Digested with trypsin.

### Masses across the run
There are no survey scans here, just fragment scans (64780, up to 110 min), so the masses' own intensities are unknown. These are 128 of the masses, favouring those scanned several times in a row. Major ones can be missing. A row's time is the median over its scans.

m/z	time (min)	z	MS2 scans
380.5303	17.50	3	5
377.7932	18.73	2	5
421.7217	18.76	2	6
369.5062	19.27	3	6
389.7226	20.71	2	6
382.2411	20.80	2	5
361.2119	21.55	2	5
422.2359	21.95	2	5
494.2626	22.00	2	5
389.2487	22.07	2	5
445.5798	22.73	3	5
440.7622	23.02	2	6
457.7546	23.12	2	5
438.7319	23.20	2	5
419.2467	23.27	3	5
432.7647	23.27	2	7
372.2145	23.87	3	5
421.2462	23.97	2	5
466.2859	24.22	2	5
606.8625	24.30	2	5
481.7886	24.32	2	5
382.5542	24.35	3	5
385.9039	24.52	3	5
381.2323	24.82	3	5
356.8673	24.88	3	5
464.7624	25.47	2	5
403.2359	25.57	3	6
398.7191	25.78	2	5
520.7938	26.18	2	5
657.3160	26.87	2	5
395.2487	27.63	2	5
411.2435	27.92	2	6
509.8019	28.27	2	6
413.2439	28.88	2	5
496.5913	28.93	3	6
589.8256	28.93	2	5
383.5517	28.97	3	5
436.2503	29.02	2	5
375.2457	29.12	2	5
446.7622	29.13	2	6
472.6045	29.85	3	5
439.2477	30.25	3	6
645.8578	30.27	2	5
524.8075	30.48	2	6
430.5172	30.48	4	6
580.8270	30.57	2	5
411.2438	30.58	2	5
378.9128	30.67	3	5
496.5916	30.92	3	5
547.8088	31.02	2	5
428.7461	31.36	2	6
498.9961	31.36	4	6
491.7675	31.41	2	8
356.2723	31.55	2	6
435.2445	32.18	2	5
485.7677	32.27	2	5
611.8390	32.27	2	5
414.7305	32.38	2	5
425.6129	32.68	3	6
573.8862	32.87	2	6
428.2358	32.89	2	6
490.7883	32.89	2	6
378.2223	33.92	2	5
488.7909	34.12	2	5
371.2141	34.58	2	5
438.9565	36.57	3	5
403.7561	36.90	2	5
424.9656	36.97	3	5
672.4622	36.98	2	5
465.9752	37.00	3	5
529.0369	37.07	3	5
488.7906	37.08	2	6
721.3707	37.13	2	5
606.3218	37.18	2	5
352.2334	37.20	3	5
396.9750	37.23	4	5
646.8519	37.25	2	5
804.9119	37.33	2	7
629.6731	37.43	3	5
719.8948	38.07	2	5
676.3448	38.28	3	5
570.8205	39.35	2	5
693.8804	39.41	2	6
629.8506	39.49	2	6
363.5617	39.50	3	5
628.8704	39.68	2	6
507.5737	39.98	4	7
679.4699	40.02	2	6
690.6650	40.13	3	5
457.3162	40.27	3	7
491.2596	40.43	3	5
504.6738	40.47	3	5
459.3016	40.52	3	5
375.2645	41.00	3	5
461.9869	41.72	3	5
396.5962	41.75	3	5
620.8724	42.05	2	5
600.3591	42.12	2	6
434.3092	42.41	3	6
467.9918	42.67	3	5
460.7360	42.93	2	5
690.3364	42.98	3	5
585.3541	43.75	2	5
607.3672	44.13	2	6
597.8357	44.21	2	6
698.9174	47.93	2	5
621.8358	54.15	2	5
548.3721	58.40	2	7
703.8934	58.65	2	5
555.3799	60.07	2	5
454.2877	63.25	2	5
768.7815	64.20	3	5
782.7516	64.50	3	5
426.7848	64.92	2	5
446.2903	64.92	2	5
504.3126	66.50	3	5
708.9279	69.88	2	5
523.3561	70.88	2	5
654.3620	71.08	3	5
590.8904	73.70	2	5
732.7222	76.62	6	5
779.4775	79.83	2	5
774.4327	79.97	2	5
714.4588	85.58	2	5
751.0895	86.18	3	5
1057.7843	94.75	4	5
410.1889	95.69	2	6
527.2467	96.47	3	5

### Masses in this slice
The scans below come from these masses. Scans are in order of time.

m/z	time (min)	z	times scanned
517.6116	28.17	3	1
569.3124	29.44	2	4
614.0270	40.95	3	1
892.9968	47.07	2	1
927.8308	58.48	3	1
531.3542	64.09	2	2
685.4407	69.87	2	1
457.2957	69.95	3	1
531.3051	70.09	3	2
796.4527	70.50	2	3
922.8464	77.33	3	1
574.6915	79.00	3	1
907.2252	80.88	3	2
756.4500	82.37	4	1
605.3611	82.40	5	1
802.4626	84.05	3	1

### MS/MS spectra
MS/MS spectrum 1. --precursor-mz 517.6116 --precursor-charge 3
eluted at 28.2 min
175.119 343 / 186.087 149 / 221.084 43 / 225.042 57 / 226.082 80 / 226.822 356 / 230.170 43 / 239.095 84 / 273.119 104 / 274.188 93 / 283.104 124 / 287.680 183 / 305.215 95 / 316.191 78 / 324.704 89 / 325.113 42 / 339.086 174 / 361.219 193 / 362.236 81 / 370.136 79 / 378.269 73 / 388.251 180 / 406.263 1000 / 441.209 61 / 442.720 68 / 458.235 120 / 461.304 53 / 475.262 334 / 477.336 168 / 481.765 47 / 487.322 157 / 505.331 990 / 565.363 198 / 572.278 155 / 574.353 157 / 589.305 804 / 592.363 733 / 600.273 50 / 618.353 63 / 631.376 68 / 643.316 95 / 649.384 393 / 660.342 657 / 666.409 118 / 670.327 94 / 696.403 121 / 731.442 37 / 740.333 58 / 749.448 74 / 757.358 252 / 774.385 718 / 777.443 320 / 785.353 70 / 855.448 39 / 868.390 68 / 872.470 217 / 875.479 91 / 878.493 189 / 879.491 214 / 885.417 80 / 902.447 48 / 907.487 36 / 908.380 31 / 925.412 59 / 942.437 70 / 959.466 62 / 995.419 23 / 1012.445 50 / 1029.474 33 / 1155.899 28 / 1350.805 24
Best hit: (tmtpro)-TVSGQNANNSVR
ID confidence: confident, 99%
Matched peaks: {"175.119": "y1", "186.087": "int GQ", "273.119": "int SGQ", "274.188": "y2", "305.215": "whole tag", "361.219": "y3", "378.269": "a1", "406.263": "b1", "442.720": "y8-H2O++", "458.235": "y4-NH3", "475.262": "y4", "477.336": "a2", "487.322": "b2-H2O", "505.331": "b2", "572.278": "y5-NH3", "574.353": "b3-H2O", "589.305": "y5", "592.363": "b3", "631.376": "b4-H2O", "643.316": "y6-NH3", "649.384": "b4", "660.342": "y6", "749.448": "a5", "757.358": "y7-NH3", "774.385": "y7", "777.443": "b5", "885.417": "y8-NH3", "902.447": "y8", "942.437": "y9-NH3", "959.466": "y9", "1029.474": "y10-NH3"}

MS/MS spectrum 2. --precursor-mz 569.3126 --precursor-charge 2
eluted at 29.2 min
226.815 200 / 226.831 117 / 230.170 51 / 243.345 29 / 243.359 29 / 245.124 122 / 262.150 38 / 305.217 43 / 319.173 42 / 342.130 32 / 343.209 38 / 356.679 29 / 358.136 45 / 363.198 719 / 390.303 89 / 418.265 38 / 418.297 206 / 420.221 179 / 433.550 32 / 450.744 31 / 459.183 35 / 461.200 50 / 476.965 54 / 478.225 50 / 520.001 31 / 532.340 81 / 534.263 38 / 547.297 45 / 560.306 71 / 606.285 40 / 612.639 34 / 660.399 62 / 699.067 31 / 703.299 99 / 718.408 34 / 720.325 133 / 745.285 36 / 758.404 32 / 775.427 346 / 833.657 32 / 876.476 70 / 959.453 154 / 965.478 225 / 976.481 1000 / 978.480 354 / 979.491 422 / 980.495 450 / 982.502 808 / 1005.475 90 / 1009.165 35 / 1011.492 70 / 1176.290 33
Best hit: (tmtpro)-INQDTSR
ID confidence: confident, 99%
Matched peaks: {"245.124": "y2-NH3", "262.150": "y2", "305.217": "whole tag", "358.136": "int NQD", "363.198": "y3", "390.303": "a1", "418.297": "b1", "459.183": "int NQDT", "461.200": "y4-NH3", "478.225": "y4", "532.340": "b2", "560.306": "parent-H2O++", "606.285": "y5", "660.399": "b3", "703.299": "y6-NH3", "720.325": "y6", "758.404": "b4-NH3", "775.427": "b4", "876.476": "b5"}

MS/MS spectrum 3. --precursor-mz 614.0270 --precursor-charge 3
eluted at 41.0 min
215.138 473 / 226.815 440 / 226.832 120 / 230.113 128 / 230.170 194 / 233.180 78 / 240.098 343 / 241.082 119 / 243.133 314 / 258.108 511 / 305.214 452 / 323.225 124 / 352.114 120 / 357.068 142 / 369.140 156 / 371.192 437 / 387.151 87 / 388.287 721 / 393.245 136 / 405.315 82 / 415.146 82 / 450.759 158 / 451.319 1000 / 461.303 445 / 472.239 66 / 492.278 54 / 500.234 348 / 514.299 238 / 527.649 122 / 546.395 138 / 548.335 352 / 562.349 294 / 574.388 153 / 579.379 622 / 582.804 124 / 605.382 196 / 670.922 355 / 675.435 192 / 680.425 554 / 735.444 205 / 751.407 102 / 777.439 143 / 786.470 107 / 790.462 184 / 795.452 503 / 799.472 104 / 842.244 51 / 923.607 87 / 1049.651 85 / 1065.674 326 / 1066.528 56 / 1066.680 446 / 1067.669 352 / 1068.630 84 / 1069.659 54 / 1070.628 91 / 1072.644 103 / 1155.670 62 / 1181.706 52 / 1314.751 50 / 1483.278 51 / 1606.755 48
Best hit: LEQEIK(tmtpro)DTQK(tmtpro)
ID confidence: confident, 99%
Matched peaks: {"215.138": "a2", "230.113": "int TQ", "240.098": "int EQ-H2O", "243.133": "b2", "258.108": "int EQ", "305.214": "whole tag", "369.140": "int EQE-H2O", "371.192": "b3", "387.151": "int EQE", "451.319": "y1", "472.239": "a4", "500.234": "b4", "546.395": "int IK(tmtpro)", "548.335": "int K(tmtpro)D", "562.349": "y2-NH3", "579.379": "y2", "670.922": "y6++", "675.435": "int EIK(tmtpro)", "680.425": "y3", "735.444": "y7++", "777.439": "y4-H2O", "790.462": "y8-H2O++", "795.452": "y4", "799.472": "y8++"}

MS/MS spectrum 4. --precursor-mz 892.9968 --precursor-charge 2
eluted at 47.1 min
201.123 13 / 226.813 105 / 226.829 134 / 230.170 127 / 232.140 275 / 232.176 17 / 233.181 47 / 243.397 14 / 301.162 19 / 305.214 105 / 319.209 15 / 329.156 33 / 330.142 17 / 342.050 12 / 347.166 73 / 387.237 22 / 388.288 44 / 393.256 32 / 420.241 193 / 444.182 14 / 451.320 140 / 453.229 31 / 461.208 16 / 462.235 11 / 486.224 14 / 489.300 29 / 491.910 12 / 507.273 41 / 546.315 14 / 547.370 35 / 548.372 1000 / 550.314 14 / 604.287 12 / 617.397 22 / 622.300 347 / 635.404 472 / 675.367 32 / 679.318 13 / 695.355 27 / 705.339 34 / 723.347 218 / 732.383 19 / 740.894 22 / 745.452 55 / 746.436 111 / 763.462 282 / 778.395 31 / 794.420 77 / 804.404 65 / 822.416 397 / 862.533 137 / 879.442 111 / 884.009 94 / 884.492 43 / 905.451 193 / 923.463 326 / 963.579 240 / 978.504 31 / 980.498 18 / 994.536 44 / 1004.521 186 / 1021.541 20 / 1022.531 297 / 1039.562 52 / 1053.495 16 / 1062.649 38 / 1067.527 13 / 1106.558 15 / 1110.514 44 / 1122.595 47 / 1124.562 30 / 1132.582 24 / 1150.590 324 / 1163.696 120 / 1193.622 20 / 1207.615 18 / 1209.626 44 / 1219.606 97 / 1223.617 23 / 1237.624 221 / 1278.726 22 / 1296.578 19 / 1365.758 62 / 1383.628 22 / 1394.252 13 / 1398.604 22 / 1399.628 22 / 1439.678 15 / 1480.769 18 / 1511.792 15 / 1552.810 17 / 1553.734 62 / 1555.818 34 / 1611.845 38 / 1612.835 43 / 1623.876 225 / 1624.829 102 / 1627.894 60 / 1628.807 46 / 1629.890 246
Best hit: (tmtpro)-DSDTVTVQSPK(tmtpro)
ID confidence: confident, 99%
Matched peaks: {"201.123": "int TV", "305.214": "whole tag", "420.241": "b1", "451.320": "y1", "507.273": "b2", "548.372": "y2", "604.287": "b3-H2O", "617.397": "y3-H2O", "622.300": "b3", "635.404": "y3", "695.355": "a4", "705.339": "b4-H2O", "723.347": "b4", "745.452": "y4-H2O", "746.436": "y4-NH3", "763.462": "y4", "794.420": "a5", "804.404": "b5-H2O", "822.416": "b5", "862.533": "y5", "884.492": "parent-NH3++", "905.451": "b6-H2O", "923.463": "b6", "963.579": "y6", "994.536": "a7", "1004.521": "b7-H2O", "1022.531": "b7", "1062.649": "y7", "1122.595": "a8", "1132.582": "b8-H2O", "1150.590": "b8", "1163.696": "y8", "1209.626": "a9", "1219.606": "b9-H2O", "1237.624": "b9", "1278.726": "y9", "1365.758": "y10"}

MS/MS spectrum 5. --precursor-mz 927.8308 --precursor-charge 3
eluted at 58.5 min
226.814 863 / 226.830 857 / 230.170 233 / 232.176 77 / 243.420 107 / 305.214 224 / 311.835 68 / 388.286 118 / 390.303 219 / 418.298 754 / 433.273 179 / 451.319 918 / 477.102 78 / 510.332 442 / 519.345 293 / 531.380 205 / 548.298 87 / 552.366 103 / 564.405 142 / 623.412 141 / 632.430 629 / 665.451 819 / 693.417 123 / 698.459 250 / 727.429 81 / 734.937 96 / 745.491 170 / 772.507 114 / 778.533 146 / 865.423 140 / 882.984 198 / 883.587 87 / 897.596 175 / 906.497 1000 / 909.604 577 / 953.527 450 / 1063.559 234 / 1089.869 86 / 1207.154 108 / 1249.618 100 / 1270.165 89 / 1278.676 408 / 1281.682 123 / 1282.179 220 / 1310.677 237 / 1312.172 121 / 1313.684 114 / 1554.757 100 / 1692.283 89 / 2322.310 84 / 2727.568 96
Best hit: (tmtpro)-QDTSEVVGEM(ox)K(tmtpro)PEFEK(tmtpro)
ID confidence: confident, 99%
Matched peaks: {"305.214": "whole tag", "433.273": "b1", "451.319": "y1", "548.298": "b2", "693.417": "y6++", "727.429": "y3", "865.423": "b5", "906.497": "parent-CH4SO+++", "953.527": "y5", "1063.559": "b7", "1249.618": "b9"}

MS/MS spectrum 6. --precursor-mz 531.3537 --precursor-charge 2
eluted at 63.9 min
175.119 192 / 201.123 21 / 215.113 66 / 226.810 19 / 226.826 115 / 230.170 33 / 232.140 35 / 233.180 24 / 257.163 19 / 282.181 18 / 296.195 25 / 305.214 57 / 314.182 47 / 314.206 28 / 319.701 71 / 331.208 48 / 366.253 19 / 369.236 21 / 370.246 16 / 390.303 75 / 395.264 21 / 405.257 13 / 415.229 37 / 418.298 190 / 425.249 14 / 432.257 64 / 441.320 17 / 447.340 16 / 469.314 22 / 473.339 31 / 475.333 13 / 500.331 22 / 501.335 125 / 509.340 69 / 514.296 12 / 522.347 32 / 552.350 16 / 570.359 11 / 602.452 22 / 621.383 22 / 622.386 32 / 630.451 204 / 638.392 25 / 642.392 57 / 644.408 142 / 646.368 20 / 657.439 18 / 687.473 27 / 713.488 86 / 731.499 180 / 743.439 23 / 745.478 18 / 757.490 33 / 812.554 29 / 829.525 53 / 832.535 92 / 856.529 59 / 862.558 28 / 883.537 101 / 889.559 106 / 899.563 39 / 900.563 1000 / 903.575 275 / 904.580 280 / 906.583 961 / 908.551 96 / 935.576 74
Best hit: (tmtpro)-ILVTVGR
ID confidence: probable, 95%
Matched peaks: {"175.119": "y1", "215.113": "y2-NH3", "232.140": "y2", "257.163": "y5-H2O++", "296.195": "int LVT-H2O", "305.214": "whole tag", "314.182": "y3-NH3", "314.206": "int LVT", "331.208": "y3", "390.303": "a1", "415.229": "y4-NH3", "418.298": "b1", "432.257": "y4", "514.296": "y5-NH3", "522.347": "parent-H2O++", "602.452": "a3", "630.451": "b3", "644.408": "y6", "713.488": "b4-H2O", "731.499": "b4", "812.554": "b5-H2O"}

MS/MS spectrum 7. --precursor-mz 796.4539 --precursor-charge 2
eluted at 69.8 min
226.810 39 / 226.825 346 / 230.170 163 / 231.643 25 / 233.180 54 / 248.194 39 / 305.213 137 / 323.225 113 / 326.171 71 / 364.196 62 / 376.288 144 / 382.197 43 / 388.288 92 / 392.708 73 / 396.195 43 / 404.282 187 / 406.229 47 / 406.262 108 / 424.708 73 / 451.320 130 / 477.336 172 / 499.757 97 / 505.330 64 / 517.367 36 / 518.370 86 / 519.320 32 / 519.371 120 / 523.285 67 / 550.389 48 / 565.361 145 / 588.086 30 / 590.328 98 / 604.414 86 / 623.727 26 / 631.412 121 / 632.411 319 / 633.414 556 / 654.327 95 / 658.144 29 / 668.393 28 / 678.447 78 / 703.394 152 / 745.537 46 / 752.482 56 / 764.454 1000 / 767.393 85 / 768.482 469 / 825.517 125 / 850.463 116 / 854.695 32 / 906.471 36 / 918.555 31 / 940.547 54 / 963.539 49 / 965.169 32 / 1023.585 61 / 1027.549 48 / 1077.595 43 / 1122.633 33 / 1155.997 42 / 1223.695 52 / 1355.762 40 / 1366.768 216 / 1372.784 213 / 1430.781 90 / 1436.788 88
Best hit: (tmtpro)-TVM(ox)DFLNK(tmtpro)
ID confidence: probable, 90%
Matched peaks: {"305.213": "whole tag", "406.262": "b1", "451.320": "y1", "477.336": "a2", "505.330": "b2", "565.361": "y2", "678.447": "y3", "703.394": "b4-CH4SO", "764.454": "parent-CH4SO++", "767.393": "b4", "825.517": "y4", "850.463": "b5-CH4SO", "940.547": "y5", "1023.585": "y6-CH4SO", "1027.549": "b6", "1077.595": "b7-CH4SO"}

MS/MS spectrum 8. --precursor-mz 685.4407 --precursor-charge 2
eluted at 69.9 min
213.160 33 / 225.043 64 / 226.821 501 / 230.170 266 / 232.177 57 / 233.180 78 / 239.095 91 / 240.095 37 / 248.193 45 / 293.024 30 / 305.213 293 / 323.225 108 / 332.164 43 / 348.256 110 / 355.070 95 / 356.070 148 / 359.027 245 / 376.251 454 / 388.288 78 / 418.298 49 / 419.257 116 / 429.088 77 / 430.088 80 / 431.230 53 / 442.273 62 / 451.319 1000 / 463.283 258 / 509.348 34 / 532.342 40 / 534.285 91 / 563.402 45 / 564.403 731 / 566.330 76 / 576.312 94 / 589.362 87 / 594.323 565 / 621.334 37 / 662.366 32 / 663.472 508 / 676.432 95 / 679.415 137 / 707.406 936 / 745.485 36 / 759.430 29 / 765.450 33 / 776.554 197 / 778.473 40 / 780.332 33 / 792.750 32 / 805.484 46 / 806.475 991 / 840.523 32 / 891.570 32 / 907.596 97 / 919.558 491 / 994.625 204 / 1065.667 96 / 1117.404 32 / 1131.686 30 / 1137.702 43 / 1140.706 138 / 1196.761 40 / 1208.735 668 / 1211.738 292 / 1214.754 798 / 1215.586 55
Best hit: (tmtpro)-ASMIVIK(tmtpro)
ID confidence: confident, 99%
Matched peaks: {"213.160": "int IV", "305.213": "whole tag", "332.164": "int SMI", "348.256": "a1", "376.251": "b1", "431.230": "int SMIV", "451.319": "y1", "463.283": "b2", "564.403": "y2", "566.330": "a3", "576.312": "b3-H2O", "594.323": "b3", "663.472": "y3", "676.432": "parent-H2O++", "679.415": "a4", "707.406": "b4", "776.554": "y4", "806.475": "b5", "907.596": "y5", "919.558": "b6", "994.625": "y6"}

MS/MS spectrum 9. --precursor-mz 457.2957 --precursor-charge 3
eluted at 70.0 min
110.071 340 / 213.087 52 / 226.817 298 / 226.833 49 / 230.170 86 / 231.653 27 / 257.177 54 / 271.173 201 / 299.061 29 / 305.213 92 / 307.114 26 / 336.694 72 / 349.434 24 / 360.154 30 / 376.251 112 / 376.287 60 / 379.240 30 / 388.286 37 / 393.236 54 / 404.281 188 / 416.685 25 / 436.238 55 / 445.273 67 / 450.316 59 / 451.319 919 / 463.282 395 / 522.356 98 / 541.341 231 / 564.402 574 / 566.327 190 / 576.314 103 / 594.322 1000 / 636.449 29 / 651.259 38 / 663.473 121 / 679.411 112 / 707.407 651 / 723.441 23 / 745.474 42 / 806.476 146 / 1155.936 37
The same neutral mass as scan 8, in a different charge state and at about the same time. Recurring here: scan 8's b1, b2, b3, b4, b5, y1, y2 and y3.
Best hit: (tmtpro)-ASMIVIK(tmtpro)
ID confidence: confident, 98%
Matched peaks: {"305.213": "whole tag", "376.251": "b1", "445.273": "b2-H2O", "451.319": "y1", "463.282": "b2", "564.402": "y2", "566.327": "a3", "576.314": "b3-H2O", "594.322": "b3", "663.473": "y3", "679.411": "a4", "707.407": "b4", "806.476": "b5"}

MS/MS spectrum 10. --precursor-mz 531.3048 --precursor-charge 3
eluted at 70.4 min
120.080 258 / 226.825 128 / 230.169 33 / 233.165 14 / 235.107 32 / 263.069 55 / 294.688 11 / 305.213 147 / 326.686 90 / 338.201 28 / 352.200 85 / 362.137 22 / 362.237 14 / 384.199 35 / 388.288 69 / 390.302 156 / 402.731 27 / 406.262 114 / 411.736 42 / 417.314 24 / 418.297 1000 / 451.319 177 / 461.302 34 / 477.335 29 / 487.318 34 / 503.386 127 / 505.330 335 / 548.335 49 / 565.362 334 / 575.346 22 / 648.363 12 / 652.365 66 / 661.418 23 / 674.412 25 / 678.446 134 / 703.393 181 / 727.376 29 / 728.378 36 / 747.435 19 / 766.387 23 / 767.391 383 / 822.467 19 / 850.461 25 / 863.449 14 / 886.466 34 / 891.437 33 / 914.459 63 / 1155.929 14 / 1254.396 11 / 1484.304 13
Same neutral mass as scan 7, in a different charge state. Shared peaks include that scan's b1, b2, b4, y1, y2 and y3.
Best hit: (tmtpro)-TVM(ox)DFLNK(tmtpro)
ID confidence: confident, 99%
Matched peaks: {"120.080": "immonium F", "263.069": "int M(ox)D", "305.213": "whole tag", "362.137": "int VM(ox)D", "406.262": "b1", "451.319": "y1", "477.335": "a2", "487.318": "b2-H2O", "505.330": "b2", "548.335": "y2-NH3", "565.362": "y2", "652.365": "b3", "661.418": "y3-NH3", "678.446": "y3", "703.393": "b4-CH4SO", "767.391": "b4", "850.461": "b5-CH4SO", "886.466": "a5", "914.459": "b5"}

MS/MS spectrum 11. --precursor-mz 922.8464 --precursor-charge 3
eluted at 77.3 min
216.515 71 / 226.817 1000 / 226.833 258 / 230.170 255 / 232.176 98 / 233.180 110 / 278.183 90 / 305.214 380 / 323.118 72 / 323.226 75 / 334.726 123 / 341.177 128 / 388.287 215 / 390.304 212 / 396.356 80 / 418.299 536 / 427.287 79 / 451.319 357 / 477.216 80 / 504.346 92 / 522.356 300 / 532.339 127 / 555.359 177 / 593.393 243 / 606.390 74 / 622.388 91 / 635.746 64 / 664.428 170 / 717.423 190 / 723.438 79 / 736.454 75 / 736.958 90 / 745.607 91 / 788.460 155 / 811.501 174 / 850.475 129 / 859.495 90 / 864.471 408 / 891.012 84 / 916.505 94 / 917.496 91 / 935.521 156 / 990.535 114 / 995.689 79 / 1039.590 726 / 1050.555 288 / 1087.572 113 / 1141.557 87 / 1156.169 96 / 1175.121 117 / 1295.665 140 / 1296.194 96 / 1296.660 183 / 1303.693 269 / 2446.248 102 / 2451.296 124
Best hit: (tmtpro)-INGQAFDMNK(tmtpro)PMFAAAK(tmtpro)
ID confidence: confident, 99%
Matched peaks: {"305.214": "whole tag", "390.304": "a1", "418.299": "b1", "451.319": "y1", "504.346": "a2", "522.356": "y2", "532.339": "b2", "593.393": "y3", "664.428": "y4", "717.423": "b4", "736.454": "y8++", "736.958": "y8++ isotope", "788.460": "b5", "811.501": "y5", "850.475": "y10-NH3++", "864.471": "b10++", "916.505": "y11++", "935.521": "b6", "1039.590": "y7", "1050.555": "b7", "1087.572": "b14++", "1175.121": "y16++"}

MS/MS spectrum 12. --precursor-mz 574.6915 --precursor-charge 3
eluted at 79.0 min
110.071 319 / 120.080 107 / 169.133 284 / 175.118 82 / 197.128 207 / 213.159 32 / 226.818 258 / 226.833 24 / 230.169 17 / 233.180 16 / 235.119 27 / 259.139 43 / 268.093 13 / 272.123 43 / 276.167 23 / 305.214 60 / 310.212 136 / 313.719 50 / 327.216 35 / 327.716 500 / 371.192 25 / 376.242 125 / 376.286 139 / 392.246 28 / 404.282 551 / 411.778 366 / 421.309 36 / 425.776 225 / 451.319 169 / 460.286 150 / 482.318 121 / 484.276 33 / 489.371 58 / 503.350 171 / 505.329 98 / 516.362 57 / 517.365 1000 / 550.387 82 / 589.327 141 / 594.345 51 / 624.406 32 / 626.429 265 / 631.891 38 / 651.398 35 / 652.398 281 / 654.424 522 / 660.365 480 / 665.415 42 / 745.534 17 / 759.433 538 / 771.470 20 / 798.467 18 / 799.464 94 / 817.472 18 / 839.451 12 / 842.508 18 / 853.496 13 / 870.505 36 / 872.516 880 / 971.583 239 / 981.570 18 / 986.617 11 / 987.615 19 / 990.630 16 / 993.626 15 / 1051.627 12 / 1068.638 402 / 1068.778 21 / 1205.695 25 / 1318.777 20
Best hit: (tmtpro)-VLHPVLVAEALTR
ID confidence: confident, 99%
Matched peaks: {"110.071": "immonium H", "169.133": "int PV-CO", "175.118": "y1", "197.128": "int PV", "213.159": "int VL", "235.119": "int HP", "259.139": "y2-NH3", "272.123": "int AEA", "276.167": "y2", "305.214": "whole tag", "310.212": "int PVL", "327.716": "b3++", "371.192": "int VAEA", "376.242": "b4++", "376.286": "a1", "404.282": "b1", "425.776": "b5++", "460.286": "y4", "482.318": "b6++", "489.371": "a2", "517.365": "b2", "589.327": "y5", "594.345": "y11-H2O++", "626.429": "a3", "631.891": "b9++", "654.424": "b3", "660.365": "y6", "759.433": "y7", "872.516": "y8", "971.583": "y9", "1068.638": "y10", "1205.695": "y11", "1318.777": "y12"}
Another precursor seems to contribute: (tmtpro)-SIFFASTDVK(tmtpro)/3 at m/z 575.00, with y1 451.319, b2 505.329, y2 550.387, b3 652.398, y3 665.415, b4 799.464, y5 853.496, b5 870.505

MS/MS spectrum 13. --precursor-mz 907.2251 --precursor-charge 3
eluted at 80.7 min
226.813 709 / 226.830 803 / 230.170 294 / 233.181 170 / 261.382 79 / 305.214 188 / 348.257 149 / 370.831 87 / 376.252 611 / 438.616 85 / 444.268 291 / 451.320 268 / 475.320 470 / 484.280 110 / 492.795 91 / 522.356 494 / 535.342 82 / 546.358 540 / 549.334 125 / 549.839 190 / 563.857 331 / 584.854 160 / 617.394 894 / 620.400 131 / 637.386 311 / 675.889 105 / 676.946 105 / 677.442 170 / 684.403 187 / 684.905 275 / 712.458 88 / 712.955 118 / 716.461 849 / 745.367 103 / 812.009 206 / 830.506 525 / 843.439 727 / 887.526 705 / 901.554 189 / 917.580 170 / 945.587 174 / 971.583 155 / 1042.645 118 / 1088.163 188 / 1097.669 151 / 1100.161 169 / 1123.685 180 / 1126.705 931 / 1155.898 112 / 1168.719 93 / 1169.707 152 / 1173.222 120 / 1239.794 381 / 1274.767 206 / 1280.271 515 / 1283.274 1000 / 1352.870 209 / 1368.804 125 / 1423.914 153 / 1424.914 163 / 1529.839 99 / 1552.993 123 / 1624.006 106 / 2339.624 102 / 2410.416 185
Best hit: (tmtpro)-AVAAVNGPIAQALIGK(tmtpro)DAK(tmtpro)
ID confidence: possible, 50%
Close rivals: (tmtpro)-AVAAVNGPIAQAILGK(tmtpro)DAK(tmtpro) (possible, 50%)
Mass alone cannot separate the I and L versions.
Matched peaks, taking the likeliest candidate: {"305.214": "whole tag", "348.257": "a1", "376.252": "b1", "451.320": "y1", "475.320": "b2", "522.356": "y2", "535.342": "y4++", "546.358": "b3", "563.857": "y5++", "617.394": "b4", "620.400": "y6++", "637.386": "y3", "676.946": "y7++", "677.442": "y7++ isotope", "712.458": "y8++", "712.955": "y8++ isotope", "716.461": "b5", "812.009": "y10++", "830.506": "b6", "887.526": "b7", "901.554": "parent-NH3+++", "945.587": "y13++", "1097.669": "b9", "1126.705": "y5", "1239.794": "y6", "1352.870": "y7", "1423.914": "y8", "1424.914": "y8 isotope"}

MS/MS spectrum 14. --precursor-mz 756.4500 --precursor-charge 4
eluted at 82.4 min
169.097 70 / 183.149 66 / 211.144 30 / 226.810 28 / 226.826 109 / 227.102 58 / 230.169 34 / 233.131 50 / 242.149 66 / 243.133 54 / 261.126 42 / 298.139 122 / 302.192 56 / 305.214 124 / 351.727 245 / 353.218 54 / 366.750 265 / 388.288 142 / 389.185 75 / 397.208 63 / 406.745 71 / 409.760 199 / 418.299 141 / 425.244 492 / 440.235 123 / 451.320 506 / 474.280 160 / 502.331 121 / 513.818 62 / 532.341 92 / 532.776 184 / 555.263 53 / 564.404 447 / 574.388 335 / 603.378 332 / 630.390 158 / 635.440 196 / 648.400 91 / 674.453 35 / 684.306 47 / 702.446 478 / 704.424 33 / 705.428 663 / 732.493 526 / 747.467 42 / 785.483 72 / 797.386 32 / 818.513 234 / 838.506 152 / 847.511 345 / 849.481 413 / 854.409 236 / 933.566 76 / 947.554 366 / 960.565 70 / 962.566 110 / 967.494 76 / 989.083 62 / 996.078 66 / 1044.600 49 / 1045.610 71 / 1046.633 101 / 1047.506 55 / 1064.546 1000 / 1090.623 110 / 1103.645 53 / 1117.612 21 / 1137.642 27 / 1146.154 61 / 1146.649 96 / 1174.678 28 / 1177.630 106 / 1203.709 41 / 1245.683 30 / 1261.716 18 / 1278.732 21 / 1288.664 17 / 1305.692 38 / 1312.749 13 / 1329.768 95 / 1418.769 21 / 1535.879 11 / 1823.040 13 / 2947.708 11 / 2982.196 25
Best hit: (tmtpro)-IGVMIEVGASK(tmtpro)PEAVSNPALK(tmtpro)
ID confidence: confident, 99%
Matched peaks: {"169.097": "int PA", "227.102": "int PE", "243.133": "int IE", "298.139": "int PEA", "305.214": "whole tag", "366.750": "y4++", "397.208": "int PEAV", "418.299": "b1", "451.320": "y1", "564.404": "y2", "574.388": "b3", "635.440": "y3", "648.400": "int GASK(tmtpro)", "705.428": "b4", "732.493": "y4", "818.513": "b5", "838.506": "b11-H2O++", "847.511": "b11++", "933.566": "y6", "947.554": "b6", "960.565": "b13++", "989.083": "y14++", "996.078": "b14++", "1045.610": "b15++", "1103.645": "b8", "1137.642": "b17-NH3++", "1146.154": "b17++", "1146.649": "b17++ isotope", "1174.678": "b9", "1261.716": "b10", "1312.749": "y10-NH3", "1329.768": "y10"}
Another precursor seems to contribute: (tmtpro)-LNAVM(ox)IQIPIGLEDQHR/3 at m/z 756.42, with y3 440.235, b2 532.341, y4 555.263, b3 603.378, y5 684.306, b4 702.446, y6 797.386, b5 849.481, y7 854.409, b6 962.566, y8 967.494, y9 1064.546, b7 1090.623, y10 1177.630, b8 1203.709, y11 1305.692, y12 1418.769

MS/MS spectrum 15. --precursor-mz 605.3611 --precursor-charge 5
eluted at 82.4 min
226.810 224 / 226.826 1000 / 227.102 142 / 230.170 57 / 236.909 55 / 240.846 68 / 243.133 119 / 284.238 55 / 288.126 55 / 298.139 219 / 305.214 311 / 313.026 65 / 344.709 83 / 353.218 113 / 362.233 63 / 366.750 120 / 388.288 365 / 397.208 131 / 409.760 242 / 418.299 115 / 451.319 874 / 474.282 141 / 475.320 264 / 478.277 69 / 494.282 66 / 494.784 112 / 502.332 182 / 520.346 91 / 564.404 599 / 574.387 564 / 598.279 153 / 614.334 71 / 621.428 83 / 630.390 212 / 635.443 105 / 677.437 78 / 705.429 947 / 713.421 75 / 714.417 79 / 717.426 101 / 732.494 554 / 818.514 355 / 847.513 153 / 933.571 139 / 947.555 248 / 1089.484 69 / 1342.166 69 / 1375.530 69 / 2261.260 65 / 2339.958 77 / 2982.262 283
The same neutral mass as scan 14, at another charge and at about the same time. The peaks in common include that scan's b6, b11++, y1, y2, y3, y4, y4++ and y6.
Best hit: (tmtpro)-IGVMIEVGASK(tmtpro)PEAVSNPALK(tmtpro)
ID confidence: confident, 99%
Matched peaks: {"227.102": "int PE", "243.133": "int IE", "298.139": "int PEA", "305.214": "whole tag", "366.750": "y4++", "397.208": "int PEAV", "418.299": "b1", "451.319": "y1", "475.320": "b2", "564.404": "y2", "574.387": "b3", "598.279": "int PEAVSN", "635.443": "y3", "677.437": "a4", "705.429": "b4", "732.494": "y4", "818.514": "b5", "847.513": "b11++", "933.571": "y6", "947.555": "b6"}

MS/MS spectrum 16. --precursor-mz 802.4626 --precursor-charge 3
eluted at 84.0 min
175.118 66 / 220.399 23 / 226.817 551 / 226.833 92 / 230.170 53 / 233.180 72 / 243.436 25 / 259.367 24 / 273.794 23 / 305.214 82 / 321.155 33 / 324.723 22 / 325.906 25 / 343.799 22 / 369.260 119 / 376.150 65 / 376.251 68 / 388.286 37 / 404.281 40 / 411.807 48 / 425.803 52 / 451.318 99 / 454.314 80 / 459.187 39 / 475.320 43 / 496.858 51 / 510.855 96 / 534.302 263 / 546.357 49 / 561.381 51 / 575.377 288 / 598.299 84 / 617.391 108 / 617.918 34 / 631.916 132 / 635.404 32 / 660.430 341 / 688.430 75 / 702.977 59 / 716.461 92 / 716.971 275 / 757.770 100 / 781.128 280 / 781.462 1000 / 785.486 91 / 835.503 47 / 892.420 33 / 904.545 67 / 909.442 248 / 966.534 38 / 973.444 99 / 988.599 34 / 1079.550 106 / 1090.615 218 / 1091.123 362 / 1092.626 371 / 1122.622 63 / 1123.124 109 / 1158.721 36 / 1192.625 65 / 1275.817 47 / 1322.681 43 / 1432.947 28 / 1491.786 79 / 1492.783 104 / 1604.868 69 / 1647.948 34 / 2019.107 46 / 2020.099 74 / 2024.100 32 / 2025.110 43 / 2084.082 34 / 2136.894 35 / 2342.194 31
Best hit: (tmtpro)-K(tmtpro)IGLELGLPYDM(ox)LYR
ID confidence: confident, 99%
Matched peaks: {"175.118": "y1", "305.214": "whole tag", "321.155": "y2-NH3", "369.260": "b1++", "376.150": "int PYD", "425.803": "b2++", "454.314": "b3++", "510.855": "b4++", "534.302": "y4-CH4SO", "575.377": "b5++", "598.299": "y4", "631.916": "b6++", "660.430": "b7++", "716.971": "b8++", "781.128": "parent-CH4SO+++", "904.545": "b11++", "909.442": "y7-CH4SO", "973.444": "y7", "1079.550": "y9-CH4SO", "1432.947": "b8", "1491.786": "y13-CH4SO", "1492.783": "y13-CH4SO isotope", "1604.868": "y14-CH4SO"}

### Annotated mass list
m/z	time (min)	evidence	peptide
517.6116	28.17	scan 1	(tmtpro)-TVSGQNANNSVR
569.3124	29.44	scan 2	(tmtpro)-INQDTSR
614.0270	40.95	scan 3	LEQEIK(tmtpro)DTQK(tmtpro)
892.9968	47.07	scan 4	(tmtpro)-DSDTVTVQSPK(tmtpro)
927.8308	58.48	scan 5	(tmtpro)-QDTSEVVGEM(ox)K(tmtpro)PEFEK(tmtpro)
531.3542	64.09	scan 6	(tmtpro)-ILVTVGR
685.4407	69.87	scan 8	(tmtpro)-ASMIVIK(tmtpro)
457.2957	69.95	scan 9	(tmtpro)-ASMIVIK(tmtpro)
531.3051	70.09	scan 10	(tmtpro)-TVM(ox)DFLNK(tmtpro)
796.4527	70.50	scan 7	(tmtpro)-TVM(ox)DFLNK(tmtpro)
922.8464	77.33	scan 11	(tmtpro)-INGQAFDMNK(tmtpro)PMFAAAK(tmtpro)
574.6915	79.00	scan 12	(tmtpro)-VLHPVLVAEALTR
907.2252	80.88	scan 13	(tmtpro)-AVAAVNGPIAQALIGK(tmtpro)DAK(tmtpro) (I or L uncertain)
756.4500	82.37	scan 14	(tmtpro)-IGVMIEVGASK(tmtpro)PEAVSNPALK(tmtpro)
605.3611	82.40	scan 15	(tmtpro)-IGVMIEVGASK(tmtpro)PEAVSNPALK(tmtpro)
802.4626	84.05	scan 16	(tmtpro)-K(tmtpro)IGLELGLPYDM(ox)LYR